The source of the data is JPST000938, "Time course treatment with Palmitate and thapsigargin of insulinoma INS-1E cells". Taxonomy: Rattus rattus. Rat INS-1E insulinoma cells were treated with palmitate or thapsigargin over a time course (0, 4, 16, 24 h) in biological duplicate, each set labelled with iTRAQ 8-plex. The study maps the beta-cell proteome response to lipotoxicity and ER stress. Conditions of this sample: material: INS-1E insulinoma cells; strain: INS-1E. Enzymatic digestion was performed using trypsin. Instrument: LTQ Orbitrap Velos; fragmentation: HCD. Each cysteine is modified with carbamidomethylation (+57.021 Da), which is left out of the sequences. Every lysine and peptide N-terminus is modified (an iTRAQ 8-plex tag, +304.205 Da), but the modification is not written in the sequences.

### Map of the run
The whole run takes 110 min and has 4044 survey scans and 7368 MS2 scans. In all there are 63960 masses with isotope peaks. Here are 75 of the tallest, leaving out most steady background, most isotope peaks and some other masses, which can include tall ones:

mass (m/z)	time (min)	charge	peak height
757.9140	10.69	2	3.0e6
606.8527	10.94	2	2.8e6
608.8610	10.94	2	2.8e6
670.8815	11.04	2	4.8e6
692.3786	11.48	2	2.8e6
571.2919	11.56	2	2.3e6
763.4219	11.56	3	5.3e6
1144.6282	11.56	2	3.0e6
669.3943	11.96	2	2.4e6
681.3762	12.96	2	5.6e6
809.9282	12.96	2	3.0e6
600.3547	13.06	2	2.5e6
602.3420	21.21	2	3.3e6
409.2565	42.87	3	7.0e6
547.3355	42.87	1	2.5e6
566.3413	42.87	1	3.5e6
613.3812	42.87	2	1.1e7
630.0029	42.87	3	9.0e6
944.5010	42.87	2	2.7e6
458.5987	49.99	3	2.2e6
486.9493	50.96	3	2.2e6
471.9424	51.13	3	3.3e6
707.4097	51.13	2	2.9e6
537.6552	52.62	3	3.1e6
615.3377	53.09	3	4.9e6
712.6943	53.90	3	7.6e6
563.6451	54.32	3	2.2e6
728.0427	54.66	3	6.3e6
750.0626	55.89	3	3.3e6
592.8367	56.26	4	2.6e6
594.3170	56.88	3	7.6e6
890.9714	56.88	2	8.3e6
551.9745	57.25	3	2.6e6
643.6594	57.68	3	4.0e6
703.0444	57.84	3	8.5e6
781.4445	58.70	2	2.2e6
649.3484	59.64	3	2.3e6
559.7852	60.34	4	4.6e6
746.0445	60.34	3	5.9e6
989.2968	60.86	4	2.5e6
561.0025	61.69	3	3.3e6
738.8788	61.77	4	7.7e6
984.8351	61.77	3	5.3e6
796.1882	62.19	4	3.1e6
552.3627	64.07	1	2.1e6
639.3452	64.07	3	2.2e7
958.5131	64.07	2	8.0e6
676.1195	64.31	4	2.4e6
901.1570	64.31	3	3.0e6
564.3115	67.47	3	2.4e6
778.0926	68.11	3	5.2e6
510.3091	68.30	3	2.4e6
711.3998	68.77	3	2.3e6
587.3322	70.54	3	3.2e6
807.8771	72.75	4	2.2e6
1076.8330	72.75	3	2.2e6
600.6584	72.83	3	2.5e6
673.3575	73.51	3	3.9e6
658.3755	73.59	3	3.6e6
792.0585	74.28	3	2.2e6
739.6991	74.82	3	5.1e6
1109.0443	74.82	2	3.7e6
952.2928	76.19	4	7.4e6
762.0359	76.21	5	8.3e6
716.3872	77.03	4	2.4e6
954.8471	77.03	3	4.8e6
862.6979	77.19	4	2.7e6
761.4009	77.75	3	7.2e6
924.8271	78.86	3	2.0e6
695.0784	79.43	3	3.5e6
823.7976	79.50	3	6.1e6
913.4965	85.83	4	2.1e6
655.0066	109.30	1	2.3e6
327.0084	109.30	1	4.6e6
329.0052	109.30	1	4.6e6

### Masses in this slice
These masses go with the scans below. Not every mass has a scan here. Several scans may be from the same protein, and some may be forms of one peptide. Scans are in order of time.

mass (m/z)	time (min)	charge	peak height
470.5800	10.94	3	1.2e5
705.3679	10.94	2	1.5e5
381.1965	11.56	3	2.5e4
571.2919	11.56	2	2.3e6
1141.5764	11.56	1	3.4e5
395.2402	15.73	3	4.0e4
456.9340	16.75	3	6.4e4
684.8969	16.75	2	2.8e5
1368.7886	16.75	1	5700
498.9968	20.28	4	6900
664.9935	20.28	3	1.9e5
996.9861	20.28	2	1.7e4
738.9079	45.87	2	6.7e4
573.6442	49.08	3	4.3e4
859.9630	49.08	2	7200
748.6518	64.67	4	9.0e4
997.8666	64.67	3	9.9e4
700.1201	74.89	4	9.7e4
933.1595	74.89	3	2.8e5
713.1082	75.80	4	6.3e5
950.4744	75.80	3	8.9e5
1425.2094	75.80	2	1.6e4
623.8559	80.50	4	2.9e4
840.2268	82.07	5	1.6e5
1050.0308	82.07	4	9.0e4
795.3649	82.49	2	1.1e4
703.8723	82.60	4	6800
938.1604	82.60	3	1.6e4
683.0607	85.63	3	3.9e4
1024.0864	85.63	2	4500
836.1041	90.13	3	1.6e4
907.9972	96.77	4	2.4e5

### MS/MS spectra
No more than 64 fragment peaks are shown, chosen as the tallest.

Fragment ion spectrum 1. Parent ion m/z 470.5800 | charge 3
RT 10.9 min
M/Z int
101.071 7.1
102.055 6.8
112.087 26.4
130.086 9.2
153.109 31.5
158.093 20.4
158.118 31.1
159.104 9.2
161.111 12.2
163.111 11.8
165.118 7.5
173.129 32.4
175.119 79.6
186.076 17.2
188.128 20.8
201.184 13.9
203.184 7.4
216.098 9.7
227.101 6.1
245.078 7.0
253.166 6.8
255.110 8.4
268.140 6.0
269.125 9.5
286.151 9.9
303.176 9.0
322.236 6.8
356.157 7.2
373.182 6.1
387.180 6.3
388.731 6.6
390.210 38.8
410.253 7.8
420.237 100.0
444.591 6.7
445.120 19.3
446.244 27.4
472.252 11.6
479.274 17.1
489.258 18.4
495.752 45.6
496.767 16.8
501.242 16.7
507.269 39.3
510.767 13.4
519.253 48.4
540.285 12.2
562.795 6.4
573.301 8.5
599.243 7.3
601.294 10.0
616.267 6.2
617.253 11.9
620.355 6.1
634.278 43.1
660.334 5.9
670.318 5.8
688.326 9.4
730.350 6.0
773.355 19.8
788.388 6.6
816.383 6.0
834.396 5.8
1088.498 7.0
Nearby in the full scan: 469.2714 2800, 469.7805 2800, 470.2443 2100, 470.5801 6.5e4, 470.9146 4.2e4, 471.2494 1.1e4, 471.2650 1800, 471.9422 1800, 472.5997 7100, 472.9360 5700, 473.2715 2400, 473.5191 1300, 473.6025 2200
Fragment assignments:
175.119 y1
303.176 y2
390.210 y3
519.253 y4
634.278 y5
495.752 y8 2+
420.237 b1
507.269 b2
620.355 b3
388.731 b4 2+
446.244 b5 2+
510.767 b6 2+
158.093 y1-NH3
286.151 y2-NH3
373.182 y3-NH3
501.242 y4-H2O
616.267 y5-H2O
617.253 y5-NH3
773.355 y6-NH3
387.180 y6-NH3 2+
489.258 b2-H2O
479.274 a2
216.098 int. SQ
245.078 int. DE
472.252 int. SLRD
101.071 Q immonium
102.055 E immonium
112.087 R-NH3 immonium
Candidates:
  DSLRDESQR | 0.99
From: Coiled-coil domain-containing protein 43 (Ccdc43, Q5BK07, Rattus norvegicus)

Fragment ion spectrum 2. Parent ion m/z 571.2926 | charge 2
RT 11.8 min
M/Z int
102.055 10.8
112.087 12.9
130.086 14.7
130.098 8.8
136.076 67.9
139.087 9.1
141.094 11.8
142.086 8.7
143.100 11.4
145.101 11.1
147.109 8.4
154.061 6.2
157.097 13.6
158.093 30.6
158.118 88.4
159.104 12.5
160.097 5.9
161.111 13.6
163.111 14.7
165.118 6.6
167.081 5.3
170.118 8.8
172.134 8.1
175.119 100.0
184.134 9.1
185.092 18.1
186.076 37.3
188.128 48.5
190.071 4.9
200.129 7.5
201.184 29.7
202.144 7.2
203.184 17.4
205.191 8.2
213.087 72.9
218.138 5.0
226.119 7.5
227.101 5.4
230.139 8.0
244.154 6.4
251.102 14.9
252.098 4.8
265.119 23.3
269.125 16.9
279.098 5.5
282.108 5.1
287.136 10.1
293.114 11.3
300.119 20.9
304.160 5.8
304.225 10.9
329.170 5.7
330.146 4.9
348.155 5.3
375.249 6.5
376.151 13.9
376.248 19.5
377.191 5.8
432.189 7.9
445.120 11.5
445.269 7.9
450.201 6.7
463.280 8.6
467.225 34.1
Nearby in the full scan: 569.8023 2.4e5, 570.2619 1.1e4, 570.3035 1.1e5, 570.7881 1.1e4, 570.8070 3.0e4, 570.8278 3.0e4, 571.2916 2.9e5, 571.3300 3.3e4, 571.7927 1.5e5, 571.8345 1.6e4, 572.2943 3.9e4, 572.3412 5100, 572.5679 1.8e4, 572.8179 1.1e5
Fragment assignments:
175.119 y1
304.160 y2
467.225 y3
376.248 b1
463.280 b2
158.093 y1-NH3
287.136 y2-NH3
450.201 y3-NH3
445.269 b2-H2O
282.108 int. SPD-H2O
300.119 int. SPD
376.151 int. PDY
102.055 E immonium
112.087 R-NH3 immonium
136.076 Y immonium
Candidates:
  ASPDYER | 0.99
From: Aldehyde dehydrogenase family 3 member A2 (Aldh3a2, P30839, Rattus norvegicus)

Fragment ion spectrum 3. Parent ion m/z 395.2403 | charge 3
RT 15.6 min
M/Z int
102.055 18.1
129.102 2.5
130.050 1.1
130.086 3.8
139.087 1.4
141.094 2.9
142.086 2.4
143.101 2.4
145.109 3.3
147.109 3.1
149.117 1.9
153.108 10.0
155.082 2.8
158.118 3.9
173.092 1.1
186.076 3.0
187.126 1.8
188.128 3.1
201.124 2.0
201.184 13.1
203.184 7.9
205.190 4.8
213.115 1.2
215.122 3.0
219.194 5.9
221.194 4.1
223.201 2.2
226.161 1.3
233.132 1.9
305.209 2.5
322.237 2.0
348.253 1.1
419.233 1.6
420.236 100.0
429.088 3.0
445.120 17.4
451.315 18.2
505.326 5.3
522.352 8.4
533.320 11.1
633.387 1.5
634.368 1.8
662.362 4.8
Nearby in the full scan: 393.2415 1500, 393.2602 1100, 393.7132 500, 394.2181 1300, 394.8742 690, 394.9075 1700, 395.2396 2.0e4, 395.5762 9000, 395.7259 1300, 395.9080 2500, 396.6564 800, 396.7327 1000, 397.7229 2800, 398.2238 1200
Fragment assignments: none
Candidates: no confident match

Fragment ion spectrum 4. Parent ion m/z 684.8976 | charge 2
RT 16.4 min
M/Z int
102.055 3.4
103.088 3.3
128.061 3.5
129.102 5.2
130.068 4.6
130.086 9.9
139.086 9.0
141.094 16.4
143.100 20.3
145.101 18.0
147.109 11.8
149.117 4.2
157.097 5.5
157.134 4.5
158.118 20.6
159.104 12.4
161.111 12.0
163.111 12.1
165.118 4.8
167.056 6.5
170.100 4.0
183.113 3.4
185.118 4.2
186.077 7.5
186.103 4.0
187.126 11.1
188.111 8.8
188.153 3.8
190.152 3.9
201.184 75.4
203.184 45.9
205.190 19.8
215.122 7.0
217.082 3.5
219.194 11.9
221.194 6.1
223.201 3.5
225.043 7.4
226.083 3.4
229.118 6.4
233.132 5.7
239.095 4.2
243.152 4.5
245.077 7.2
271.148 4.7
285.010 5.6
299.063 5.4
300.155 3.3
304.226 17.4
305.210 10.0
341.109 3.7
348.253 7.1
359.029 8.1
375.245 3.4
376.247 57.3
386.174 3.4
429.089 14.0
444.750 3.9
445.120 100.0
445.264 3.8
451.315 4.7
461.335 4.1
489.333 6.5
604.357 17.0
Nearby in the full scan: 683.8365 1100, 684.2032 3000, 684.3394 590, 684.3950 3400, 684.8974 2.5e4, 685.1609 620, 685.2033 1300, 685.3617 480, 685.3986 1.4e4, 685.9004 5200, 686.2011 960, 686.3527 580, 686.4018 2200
Fragment assignments:
451.315 y1
376.247 b1
489.333 b2
604.357 b3
348.253 a1
461.335 a2
102.055 E immonium
305.210 cleaved tag
Candidates:
  ALDENAK | 0.90
From: Shootin-1 (Shtn1, A0MZ67, Rattus norvegicus)

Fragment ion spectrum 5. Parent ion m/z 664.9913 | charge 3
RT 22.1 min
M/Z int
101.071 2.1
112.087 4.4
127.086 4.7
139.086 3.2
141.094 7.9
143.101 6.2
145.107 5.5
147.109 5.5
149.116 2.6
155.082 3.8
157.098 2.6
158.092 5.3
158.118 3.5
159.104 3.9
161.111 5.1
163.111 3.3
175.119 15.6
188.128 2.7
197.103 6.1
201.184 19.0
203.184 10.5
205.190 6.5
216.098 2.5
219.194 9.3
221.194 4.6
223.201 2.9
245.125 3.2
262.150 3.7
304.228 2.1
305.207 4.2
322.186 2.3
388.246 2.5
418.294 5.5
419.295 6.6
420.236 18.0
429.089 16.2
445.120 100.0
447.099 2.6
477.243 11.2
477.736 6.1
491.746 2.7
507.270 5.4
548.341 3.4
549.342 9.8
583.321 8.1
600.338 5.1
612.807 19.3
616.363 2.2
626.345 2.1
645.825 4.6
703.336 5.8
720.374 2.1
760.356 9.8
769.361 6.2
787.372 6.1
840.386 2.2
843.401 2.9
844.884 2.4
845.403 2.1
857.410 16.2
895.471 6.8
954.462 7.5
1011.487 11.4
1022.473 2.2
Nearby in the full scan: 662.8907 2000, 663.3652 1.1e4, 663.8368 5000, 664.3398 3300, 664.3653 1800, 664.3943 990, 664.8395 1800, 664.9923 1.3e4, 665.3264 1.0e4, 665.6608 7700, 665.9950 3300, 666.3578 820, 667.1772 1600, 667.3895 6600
Fragment assignments:
175.119 y1
262.150 y2
477.243 y4
703.336 y6
760.356 y7
857.410 y8
954.462 y9
477.736 y9 2+
1011.487 y10
612.807 y12 2+
787.372 y15 2+
420.236 b1
507.270 b2
769.361 b4
491.746 b6 2+
645.825 b10 2+
158.092 y1-NH3
245.125 y2-NH3
840.386 y8-NH3
1022.473 b7-NH3
626.345 a3
101.071 Q immonium
112.087 R-NH3 immonium
305.207 cleaved tag
Candidates:
  DSFDGRGPPGPESQSR | 0.99
From: Nuclear receptor coactivator 5 (Ncoa5, A0A8I6AHM9, Rattus norvegicus)

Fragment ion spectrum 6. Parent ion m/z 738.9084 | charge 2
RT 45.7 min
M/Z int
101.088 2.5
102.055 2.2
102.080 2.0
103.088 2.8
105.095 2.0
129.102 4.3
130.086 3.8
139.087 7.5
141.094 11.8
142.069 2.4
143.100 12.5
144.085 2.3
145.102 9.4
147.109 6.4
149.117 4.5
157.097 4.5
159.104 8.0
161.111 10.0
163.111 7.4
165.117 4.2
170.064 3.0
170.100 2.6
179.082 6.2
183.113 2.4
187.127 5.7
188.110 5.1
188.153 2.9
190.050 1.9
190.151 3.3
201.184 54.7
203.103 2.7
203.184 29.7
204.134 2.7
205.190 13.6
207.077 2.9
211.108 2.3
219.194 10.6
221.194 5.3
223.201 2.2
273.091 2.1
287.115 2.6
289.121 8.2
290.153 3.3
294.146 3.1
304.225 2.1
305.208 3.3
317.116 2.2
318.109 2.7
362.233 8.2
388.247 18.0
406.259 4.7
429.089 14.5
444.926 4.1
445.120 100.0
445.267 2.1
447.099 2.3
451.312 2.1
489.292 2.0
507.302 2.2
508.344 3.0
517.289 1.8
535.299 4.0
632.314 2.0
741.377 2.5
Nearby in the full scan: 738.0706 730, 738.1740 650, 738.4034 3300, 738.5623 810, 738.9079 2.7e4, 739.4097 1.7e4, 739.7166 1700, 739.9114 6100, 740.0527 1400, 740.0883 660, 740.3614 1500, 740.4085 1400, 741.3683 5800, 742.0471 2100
Fragment assignments: none
Candidates: no confident match

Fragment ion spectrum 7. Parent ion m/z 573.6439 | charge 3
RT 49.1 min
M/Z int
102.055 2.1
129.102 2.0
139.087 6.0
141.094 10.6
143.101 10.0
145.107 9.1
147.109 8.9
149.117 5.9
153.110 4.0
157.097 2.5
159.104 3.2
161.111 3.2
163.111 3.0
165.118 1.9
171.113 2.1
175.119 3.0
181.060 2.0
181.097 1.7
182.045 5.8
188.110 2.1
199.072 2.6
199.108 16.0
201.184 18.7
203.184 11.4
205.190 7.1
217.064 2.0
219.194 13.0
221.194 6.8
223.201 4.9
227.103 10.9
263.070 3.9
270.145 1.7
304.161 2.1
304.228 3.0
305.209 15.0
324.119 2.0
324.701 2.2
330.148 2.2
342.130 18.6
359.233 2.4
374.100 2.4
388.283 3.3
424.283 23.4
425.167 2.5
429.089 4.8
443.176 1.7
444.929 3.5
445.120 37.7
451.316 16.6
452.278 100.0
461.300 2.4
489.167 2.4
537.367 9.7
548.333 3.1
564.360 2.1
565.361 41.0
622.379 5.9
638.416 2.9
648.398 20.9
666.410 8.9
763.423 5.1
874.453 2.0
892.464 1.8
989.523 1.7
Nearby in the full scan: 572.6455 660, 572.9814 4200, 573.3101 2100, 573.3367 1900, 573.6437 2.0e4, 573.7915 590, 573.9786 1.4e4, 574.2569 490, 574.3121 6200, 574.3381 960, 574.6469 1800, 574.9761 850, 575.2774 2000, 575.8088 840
Fragment assignments:
451.316 y1
452.278 b1
565.361 b2
666.410 b3
548.333 y2-NH3
763.423 y4-CH4SO
892.464 y5-CH4SO
648.398 b3-H2O
989.523 b6-H2O
424.283 a1
537.367 a2
638.416 a3
171.113 int. TP-CO
181.097 int. TP-H2O
199.108 int. TP
227.103 int. PE
263.070 int. DM(ox)
324.119 int. PED-H2O
342.130 int. PED
443.176 int. TPED
489.167 int. PEDM(ox)
102.055 E immonium
305.209 cleaved tag
Candidates:
  FITPEDM(ox)NK | 0.99
From: Heat shock 70 kDa protein 4L (Hspa4l, F7F2F3, Rattus norvegicus)

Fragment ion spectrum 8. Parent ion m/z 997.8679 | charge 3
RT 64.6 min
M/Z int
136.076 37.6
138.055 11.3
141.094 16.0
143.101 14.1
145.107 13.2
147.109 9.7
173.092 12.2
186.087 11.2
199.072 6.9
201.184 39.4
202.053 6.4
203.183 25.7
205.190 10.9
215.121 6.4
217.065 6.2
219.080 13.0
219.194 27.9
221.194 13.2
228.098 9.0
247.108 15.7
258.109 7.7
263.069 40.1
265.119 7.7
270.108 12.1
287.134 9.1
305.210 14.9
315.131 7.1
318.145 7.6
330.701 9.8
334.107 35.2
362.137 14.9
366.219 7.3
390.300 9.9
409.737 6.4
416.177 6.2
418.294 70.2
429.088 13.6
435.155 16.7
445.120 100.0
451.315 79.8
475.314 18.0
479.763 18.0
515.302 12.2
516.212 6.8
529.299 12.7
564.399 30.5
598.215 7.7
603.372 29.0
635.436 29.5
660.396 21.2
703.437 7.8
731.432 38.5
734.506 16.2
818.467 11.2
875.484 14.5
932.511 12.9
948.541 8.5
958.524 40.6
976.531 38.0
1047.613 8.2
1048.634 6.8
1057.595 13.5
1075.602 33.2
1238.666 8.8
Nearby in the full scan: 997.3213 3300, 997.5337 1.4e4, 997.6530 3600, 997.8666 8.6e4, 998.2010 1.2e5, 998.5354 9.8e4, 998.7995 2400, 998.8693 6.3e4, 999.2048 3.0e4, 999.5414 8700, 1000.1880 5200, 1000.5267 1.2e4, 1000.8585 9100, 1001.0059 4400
Fragment assignments:
451.315 y1
564.399 y2
635.436 y3
734.506 y4
1048.634 y7
418.294 b1
475.314 b2
603.372 b3
660.396 b4
731.432 b5
818.467 b6
875.484 b7
976.531 b8
1075.602 b9
1238.666 b10
958.524 b8-H2O
1057.595 b9-H2O
390.300 a1
703.437 a5
948.541 a8
1047.613 a9
173.092 int. TA
186.087 int. GQ
219.080 int. AM(ox)
247.108 int. YT-H2O
258.109 int. QE
263.069 int. M(ox)D
265.119 int. YT
287.134 int. TGQ
315.131 int. GQE
334.107 int. AM(ox)D
362.137 int. M(ox)DV
416.177 int. TGQE
435.155 int. TAM(ox)D
136.076 Y immonium
305.210 cleaved tag
Candidates:
  IGQGASGTVYTAM(ox)DVATGQEVAIK | 0.99
From: Serine/threonine-protein kinase PAK 1 (Pak1, P35465, Rattus norvegicus)

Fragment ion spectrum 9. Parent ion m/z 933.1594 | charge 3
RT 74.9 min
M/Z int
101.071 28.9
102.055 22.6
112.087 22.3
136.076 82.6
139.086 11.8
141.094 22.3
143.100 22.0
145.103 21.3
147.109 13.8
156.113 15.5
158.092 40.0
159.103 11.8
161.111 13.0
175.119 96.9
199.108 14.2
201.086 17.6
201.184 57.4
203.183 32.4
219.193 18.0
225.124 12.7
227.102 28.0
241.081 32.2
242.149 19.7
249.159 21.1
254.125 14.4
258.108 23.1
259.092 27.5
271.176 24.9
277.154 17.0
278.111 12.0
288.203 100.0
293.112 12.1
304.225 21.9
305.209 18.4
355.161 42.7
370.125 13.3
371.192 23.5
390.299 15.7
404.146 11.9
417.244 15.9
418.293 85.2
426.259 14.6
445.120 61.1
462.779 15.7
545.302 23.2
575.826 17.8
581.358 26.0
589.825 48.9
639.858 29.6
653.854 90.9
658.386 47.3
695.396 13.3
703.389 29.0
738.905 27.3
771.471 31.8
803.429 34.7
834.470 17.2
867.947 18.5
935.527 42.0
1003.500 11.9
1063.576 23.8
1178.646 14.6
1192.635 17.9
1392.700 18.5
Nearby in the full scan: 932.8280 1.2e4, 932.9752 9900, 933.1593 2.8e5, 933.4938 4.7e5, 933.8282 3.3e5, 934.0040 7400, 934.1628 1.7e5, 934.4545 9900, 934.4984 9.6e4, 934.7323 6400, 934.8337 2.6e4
Fragment assignments:
175.119 y1
288.203 y2
417.244 y3
545.302 y4
658.386 y5
771.471 y6
1063.576 y8
1392.700 y11
418.293 b1
581.358 b2
695.396 b3
426.259 b4 2+
1178.646 b7
589.825 b7 2+
653.854 b8 2+
703.389 b9 2+
738.905 b10 2+
803.429 b11 2+
867.947 b12 2+
158.092 y1-NH3
271.176 y2-NH3
834.470 b4-NH3
935.527 b5-NH3
390.299 a1
199.108 int. TP
201.086 int. AE
227.102 int. PE
241.081 int. EE-H2O
242.149 int. LQ
249.159 int. YL-CO
258.108 int. EQ
259.092 int. EE
277.154 int. YL
278.111 int. YN
293.112 int. EY
355.161 int. PEQ
371.192 int. LQE
101.071 Q immonium
102.055 E immonium
112.087 R-NH3 immonium
136.076 Y immonium
305.209 cleaved tag
Candidates:
  LYNRTPEQVAEEEYLLQELR | 0.99
From: DNA methyltransferase 1-associated protein 1 (Dmap1, F7FQE3, Rattus norvegicus)

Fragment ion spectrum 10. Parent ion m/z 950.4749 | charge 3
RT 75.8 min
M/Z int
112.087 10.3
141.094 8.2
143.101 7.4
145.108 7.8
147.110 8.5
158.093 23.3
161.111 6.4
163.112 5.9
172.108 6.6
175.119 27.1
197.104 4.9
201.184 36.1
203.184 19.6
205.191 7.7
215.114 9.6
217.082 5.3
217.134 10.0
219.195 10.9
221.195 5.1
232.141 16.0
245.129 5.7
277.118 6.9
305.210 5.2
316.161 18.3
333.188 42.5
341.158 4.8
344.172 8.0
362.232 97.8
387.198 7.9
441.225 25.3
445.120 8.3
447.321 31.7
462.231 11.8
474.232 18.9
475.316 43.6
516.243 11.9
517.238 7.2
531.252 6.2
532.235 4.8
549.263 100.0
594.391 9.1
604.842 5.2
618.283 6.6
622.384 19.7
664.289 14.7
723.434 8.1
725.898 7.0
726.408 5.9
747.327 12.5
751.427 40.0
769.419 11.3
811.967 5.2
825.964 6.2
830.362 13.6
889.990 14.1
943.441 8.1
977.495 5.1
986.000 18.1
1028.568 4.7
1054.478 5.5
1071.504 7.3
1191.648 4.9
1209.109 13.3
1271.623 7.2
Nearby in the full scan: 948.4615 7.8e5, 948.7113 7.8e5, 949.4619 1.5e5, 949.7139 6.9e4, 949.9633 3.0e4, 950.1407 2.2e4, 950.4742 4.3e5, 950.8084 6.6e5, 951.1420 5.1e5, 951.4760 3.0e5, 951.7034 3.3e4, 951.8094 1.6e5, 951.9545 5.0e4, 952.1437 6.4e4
Fragment assignments:
175.119 y1
232.141 y2
333.188 y3
462.231 y4
549.263 y5
664.289 y6
362.232 b1
475.316 b2
622.384 b3
751.427 b4
604.842 b8 2+
725.898 b10 2+
769.419 b11 2+
825.964 b12 2+
889.990 b13 2+
158.093 y1-NH3
215.114 y2-NH3
316.161 y3-NH3
531.252 y5-H2O
532.235 y5-NH3
747.327 y7-CH4SO
1191.648 b8-NH3
447.321 a2
594.391 a3
723.434 a4
217.082 int. ES
217.134 int. PF-CO
245.129 int. PF
277.118 int. FE
112.087 R-NH3 immonium
305.210 cleaved tag
726.408 b10 2+ 13C
Candidates:
  GIFEPFGRIESIQLM(ox)M(ox)DSETGR | 0.99
From: RNA-binding protein 39 (Rbm39, Q5BJP4, Rattus norvegicus)

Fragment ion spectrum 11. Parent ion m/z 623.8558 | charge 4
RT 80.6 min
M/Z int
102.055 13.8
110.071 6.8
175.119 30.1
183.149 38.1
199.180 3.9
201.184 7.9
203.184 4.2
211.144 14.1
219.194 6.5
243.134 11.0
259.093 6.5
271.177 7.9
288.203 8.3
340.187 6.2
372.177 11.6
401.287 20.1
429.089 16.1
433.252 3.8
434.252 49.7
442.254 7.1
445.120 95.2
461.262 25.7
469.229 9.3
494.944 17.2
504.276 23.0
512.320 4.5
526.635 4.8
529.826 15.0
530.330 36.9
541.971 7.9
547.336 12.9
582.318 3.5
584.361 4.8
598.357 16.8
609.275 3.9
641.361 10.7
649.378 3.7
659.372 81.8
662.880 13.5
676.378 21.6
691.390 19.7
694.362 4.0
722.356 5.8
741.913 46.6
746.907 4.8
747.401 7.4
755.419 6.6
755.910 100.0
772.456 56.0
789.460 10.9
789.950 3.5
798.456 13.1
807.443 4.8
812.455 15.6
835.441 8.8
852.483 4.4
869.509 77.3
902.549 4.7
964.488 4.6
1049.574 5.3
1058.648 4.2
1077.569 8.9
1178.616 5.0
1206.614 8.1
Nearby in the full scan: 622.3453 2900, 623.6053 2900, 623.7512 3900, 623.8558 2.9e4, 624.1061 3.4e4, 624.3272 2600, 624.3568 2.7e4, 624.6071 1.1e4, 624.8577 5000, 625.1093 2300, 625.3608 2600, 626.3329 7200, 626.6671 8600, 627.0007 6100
Fragment assignments:
175.119 y1
288.203 y2
401.287 y3
530.330 y4
659.372 y5
772.456 y6
869.509 y7
852.483 y14 2+
434.252 b1
547.336 b2
676.378 b3
789.460 b4
902.549 b5
1058.648 b6
529.826 b6 2+
598.357 b7 2+
662.880 b8 2+
442.254 b8 3+
691.390 b9 2+
461.262 b9 3+
755.910 b10 2+
504.276 b10 3+
812.455 b11 2+
541.971 b11 3+
271.177 y2-NH3
512.320 y4-H2O
641.361 y5-H2O
755.419 y6-NH3
746.907 b10-H2O 2+
747.401 b10-NH3 2+
183.149 int. LP-CO
211.144 int. LP
243.134 int. IE
259.093 int. EE
340.187 int. ELP
372.177 int. LEE
469.229 int. PLEE
582.318 int. PLEEL
102.055 E immonium
110.071 H immonium
Candidates:
  EIELLRHEGELPLEELLR | 0.99
From: Snf2-related CREBBP activator protein (Srcap, A0A8I5ZYJ1, Rattus norvegicus)

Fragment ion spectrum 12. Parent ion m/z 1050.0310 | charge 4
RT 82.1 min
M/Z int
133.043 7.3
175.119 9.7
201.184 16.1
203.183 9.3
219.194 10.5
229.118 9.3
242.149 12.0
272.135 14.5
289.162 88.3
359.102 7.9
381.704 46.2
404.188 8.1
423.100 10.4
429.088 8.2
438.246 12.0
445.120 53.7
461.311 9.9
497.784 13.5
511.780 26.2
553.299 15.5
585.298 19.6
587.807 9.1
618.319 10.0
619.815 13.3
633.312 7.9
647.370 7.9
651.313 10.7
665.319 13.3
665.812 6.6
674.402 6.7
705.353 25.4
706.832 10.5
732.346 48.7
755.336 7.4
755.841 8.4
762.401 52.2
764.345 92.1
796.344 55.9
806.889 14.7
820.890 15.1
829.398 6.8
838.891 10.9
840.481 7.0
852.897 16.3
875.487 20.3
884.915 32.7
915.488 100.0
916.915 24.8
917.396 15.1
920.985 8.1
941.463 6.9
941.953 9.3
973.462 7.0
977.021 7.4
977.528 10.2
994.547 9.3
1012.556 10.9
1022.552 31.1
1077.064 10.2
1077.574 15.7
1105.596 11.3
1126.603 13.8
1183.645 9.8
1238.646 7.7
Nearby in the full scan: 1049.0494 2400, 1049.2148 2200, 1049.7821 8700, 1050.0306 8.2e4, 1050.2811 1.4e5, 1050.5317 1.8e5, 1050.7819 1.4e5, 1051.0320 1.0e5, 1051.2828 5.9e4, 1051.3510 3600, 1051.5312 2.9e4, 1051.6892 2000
Fragment assignments:
175.119 y1
289.162 y2
404.188 y3
618.319 y5
705.353 y6
915.488 y8
674.402 y9 2+
840.481 y12 2+
977.021 y14 2+
1012.556 y15 2+
1077.064 y16 2+
1126.603 y17 2+
461.311 b1
647.370 b3
762.401 b4
381.704 b4 2+
875.487 b5
438.246 b5 2+
1022.552 b6
511.780 b6 2+
585.298 b7 2+
665.319 b8 2+
796.344 b10 2+
852.897 b11 2+
916.915 b12 2+
973.462 b13 2+
272.135 y2-NH3
1238.646 y19-NH3 2+
1105.596 b7-CH4SO
994.547 a6
229.118 int. DL
242.149 int. IQ
423.100 int. CM(ox)D
133.043 C(cam) immonium
665.812 b8 2+ 13C
977.528 y14 2+ 13C
1077.574 y16 2+ 13C
Candidates:
  RGEDLFM(ox)CM(ox)DIQLVEALCGFQKPISTLDNR | 0.99
From: DnaJ homolog subfamily A member 1 (Dnaja1, P63036, Rattus norvegicus)

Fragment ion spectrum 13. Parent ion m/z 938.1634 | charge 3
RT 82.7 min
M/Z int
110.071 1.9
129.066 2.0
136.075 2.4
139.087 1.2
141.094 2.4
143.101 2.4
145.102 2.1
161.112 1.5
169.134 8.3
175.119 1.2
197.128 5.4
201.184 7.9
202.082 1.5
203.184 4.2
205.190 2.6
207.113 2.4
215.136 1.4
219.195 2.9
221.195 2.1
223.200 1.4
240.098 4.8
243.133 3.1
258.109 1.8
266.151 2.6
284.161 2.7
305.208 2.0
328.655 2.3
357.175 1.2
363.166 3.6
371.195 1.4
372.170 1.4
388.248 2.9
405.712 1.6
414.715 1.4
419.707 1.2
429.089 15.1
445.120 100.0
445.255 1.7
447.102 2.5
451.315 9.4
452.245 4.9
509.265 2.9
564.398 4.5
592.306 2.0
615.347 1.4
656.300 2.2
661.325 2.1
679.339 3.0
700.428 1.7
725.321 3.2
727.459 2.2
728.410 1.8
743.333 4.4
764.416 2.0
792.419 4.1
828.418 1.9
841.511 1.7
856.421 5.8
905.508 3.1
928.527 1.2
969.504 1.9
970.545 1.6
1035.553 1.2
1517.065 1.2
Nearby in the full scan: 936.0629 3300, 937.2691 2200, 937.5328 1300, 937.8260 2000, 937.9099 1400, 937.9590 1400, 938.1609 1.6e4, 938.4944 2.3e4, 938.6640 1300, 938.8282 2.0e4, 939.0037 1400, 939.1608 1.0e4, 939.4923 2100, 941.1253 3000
Fragment assignments:
451.315 y1
564.398 y2
727.459 y3
841.511 y4
928.527 y5
1035.553 y15 2+
452.245 b1
509.265 b2
656.300 b3
743.333 b4
856.421 b5
969.504 b6
592.306 b3-CH4SO
679.339 b4-CH4SO
725.321 b4-H2O
792.419 b5-CH4SO
905.508 b6-CH4SO
828.418 a5
136.075 Y immonium
305.208 cleaved tag
Candidates:
  M(ox)GM(ox)SIIEQLDPVSFSNYLK | 0.99
From: Protein MEMO1 (Memo1, Q4QQR9, Rattus norvegicus)

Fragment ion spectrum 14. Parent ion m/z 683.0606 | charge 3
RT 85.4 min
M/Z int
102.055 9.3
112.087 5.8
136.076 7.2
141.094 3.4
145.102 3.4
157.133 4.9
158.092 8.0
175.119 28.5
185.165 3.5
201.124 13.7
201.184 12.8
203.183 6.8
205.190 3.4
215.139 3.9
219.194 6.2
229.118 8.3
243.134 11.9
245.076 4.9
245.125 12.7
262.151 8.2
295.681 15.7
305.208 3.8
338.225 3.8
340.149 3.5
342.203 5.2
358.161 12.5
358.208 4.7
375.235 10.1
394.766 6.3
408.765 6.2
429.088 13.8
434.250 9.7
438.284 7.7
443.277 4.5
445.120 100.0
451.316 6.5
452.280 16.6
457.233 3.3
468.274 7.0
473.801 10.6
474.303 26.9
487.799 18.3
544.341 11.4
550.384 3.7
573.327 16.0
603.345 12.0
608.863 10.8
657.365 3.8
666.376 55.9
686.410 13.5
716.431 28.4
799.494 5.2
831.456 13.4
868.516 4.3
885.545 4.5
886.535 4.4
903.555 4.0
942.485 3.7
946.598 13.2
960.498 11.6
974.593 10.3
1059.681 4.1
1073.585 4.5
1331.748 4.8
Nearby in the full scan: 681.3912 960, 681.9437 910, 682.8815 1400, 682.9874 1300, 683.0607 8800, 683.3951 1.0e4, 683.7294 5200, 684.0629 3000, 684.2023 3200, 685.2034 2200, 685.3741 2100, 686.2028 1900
Fragment assignments:
175.119 y1
262.151 y2
375.235 y3
474.303 y4
603.345 y5
716.431 y6
831.456 y7
960.498 y8
1073.585 y9
434.250 b1
295.681 b2 2+
408.765 b4 2+
903.555 b5
452.280 b5 2+
974.593 b6
487.799 b6 2+
544.341 b7 2+
608.863 b8 2+
1331.748 b9
666.376 b9 2+
158.092 y1-NH3
245.125 y2-NH3
358.208 y3-NH3
942.485 y8-H2O
573.327 b2-NH3
686.410 b3-NH3
799.494 b4-NH3
885.545 b5-H2O
886.535 b5-NH3
443.277 b5-H2O 2+
657.365 b9-H2O 2+
946.598 a6
201.124 int. LS
215.139 int. LE-CO
229.118 int. DL
243.134 int. LE
245.076 int. ED
340.149 int. LED-H2O
342.203 int. LEV
358.161 int. LED
457.233 int. DLEV
102.055 E immonium
112.087 R-NH3 immonium
305.208 cleaved tag
Candidates:
  ERLLSALEDLEVLSR | 0.99
From: Mediator of RNA polymerase II transcription subunit 4 (Med4, Q561Q8, Rattus norvegicus)

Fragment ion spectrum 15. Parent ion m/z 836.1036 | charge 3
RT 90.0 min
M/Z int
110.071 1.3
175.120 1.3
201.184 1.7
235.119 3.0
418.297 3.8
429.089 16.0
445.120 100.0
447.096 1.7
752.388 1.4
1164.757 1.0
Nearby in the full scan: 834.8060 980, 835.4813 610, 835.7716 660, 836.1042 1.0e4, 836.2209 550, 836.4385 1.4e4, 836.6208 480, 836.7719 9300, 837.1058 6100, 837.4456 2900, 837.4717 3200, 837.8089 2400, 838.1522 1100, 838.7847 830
Fragment assignments: none
Candidates: unidentified

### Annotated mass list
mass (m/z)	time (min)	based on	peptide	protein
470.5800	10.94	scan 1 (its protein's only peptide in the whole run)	DSLRDESQR	Ccdc43 (rests on one peptide)
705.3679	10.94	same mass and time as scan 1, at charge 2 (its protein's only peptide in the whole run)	DSLRDESQR	Ccdc43 (rests on one peptide)
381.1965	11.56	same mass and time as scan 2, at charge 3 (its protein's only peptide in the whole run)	ASPDYER	Aldh3a2 (rests on one peptide)
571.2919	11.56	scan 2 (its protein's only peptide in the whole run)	ASPDYER	Aldh3a2 (rests on one peptide)
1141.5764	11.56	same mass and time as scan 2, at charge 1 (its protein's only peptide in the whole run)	ASPDYER	Aldh3a2 (rests on one peptide)
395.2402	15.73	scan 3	unknown	-
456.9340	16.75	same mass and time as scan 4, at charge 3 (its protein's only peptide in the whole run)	ALDENAK	Shtn1 (rests on one peptide)
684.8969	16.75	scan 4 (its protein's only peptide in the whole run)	ALDENAK	Shtn1 (rests on one peptide)
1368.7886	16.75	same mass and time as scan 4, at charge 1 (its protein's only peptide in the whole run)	ALDENAK	Shtn1 (rests on one peptide)
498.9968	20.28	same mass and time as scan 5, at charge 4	DSFDGRGPPGPESQSR	Ncoa5
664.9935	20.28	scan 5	DSFDGRGPPGPESQSR	Ncoa5
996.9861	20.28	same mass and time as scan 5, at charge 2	DSFDGRGPPGPESQSR	Ncoa5
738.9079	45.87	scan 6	unknown	-
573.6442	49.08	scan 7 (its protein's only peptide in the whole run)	FITPEDM(ox)NK	Hspa4l (rests on one peptide)
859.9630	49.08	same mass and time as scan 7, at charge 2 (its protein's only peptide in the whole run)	FITPEDM(ox)NK	Hspa4l (rests on one peptide)
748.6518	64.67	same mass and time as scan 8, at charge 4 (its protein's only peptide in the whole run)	IGQGASGTVYTAM(ox)DVATGQEVAIK	Pak1 (rests on one peptide)
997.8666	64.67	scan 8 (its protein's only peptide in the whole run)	IGQGASGTVYTAM(ox)DVATGQEVAIK	Pak1 (rests on one peptide)
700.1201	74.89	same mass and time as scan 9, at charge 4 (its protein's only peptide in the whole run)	LYNRTPEQVAEEEYLLQELR	Dmap1 (rests on one peptide)
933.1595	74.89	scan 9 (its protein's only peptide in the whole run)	LYNRTPEQVAEEEYLLQELR	Dmap1 (rests on one peptide)
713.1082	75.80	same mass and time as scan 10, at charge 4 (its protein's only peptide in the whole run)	GIFEPFGRIESIQLM(ox)M(ox)DSETGR	Rbm39 (rests on one peptide)
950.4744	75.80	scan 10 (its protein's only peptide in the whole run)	GIFEPFGRIESIQLM(ox)M(ox)DSETGR	Rbm39 (rests on one peptide)
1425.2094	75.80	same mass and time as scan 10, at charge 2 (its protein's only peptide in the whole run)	GIFEPFGRIESIQLM(ox)M(ox)DSETGR	Rbm39 (rests on one peptide)
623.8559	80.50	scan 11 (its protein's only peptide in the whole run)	EIELLRHEGELPLEELLR	Srcap (rests on one peptide)
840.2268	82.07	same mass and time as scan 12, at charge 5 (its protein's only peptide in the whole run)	RGEDLFM(ox)CM(ox)DIQLVEALCGFQKPISTLDNR	Dnaja1 (rests on one peptide)
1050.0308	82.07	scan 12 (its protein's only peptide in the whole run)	RGEDLFM(ox)CM(ox)DIQLVEALCGFQKPISTLDNR	Dnaja1 (rests on one peptide)
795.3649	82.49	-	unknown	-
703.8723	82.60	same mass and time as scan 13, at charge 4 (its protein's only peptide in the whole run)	M(ox)GM(ox)SIIEQLDPVSFSNYLK	Memo1 (rests on one peptide)
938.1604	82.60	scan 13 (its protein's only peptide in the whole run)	M(ox)GM(ox)SIIEQLDPVSFSNYLK	Memo1 (rests on one peptide)
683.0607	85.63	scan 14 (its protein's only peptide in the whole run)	ERLLSALEDLEVLSR	Med4 (rests on one peptide)
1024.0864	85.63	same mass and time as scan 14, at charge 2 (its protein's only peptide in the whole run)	ERLLSALEDLEVLSR	Med4 (rests on one peptide)
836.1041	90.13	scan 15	unknown	-
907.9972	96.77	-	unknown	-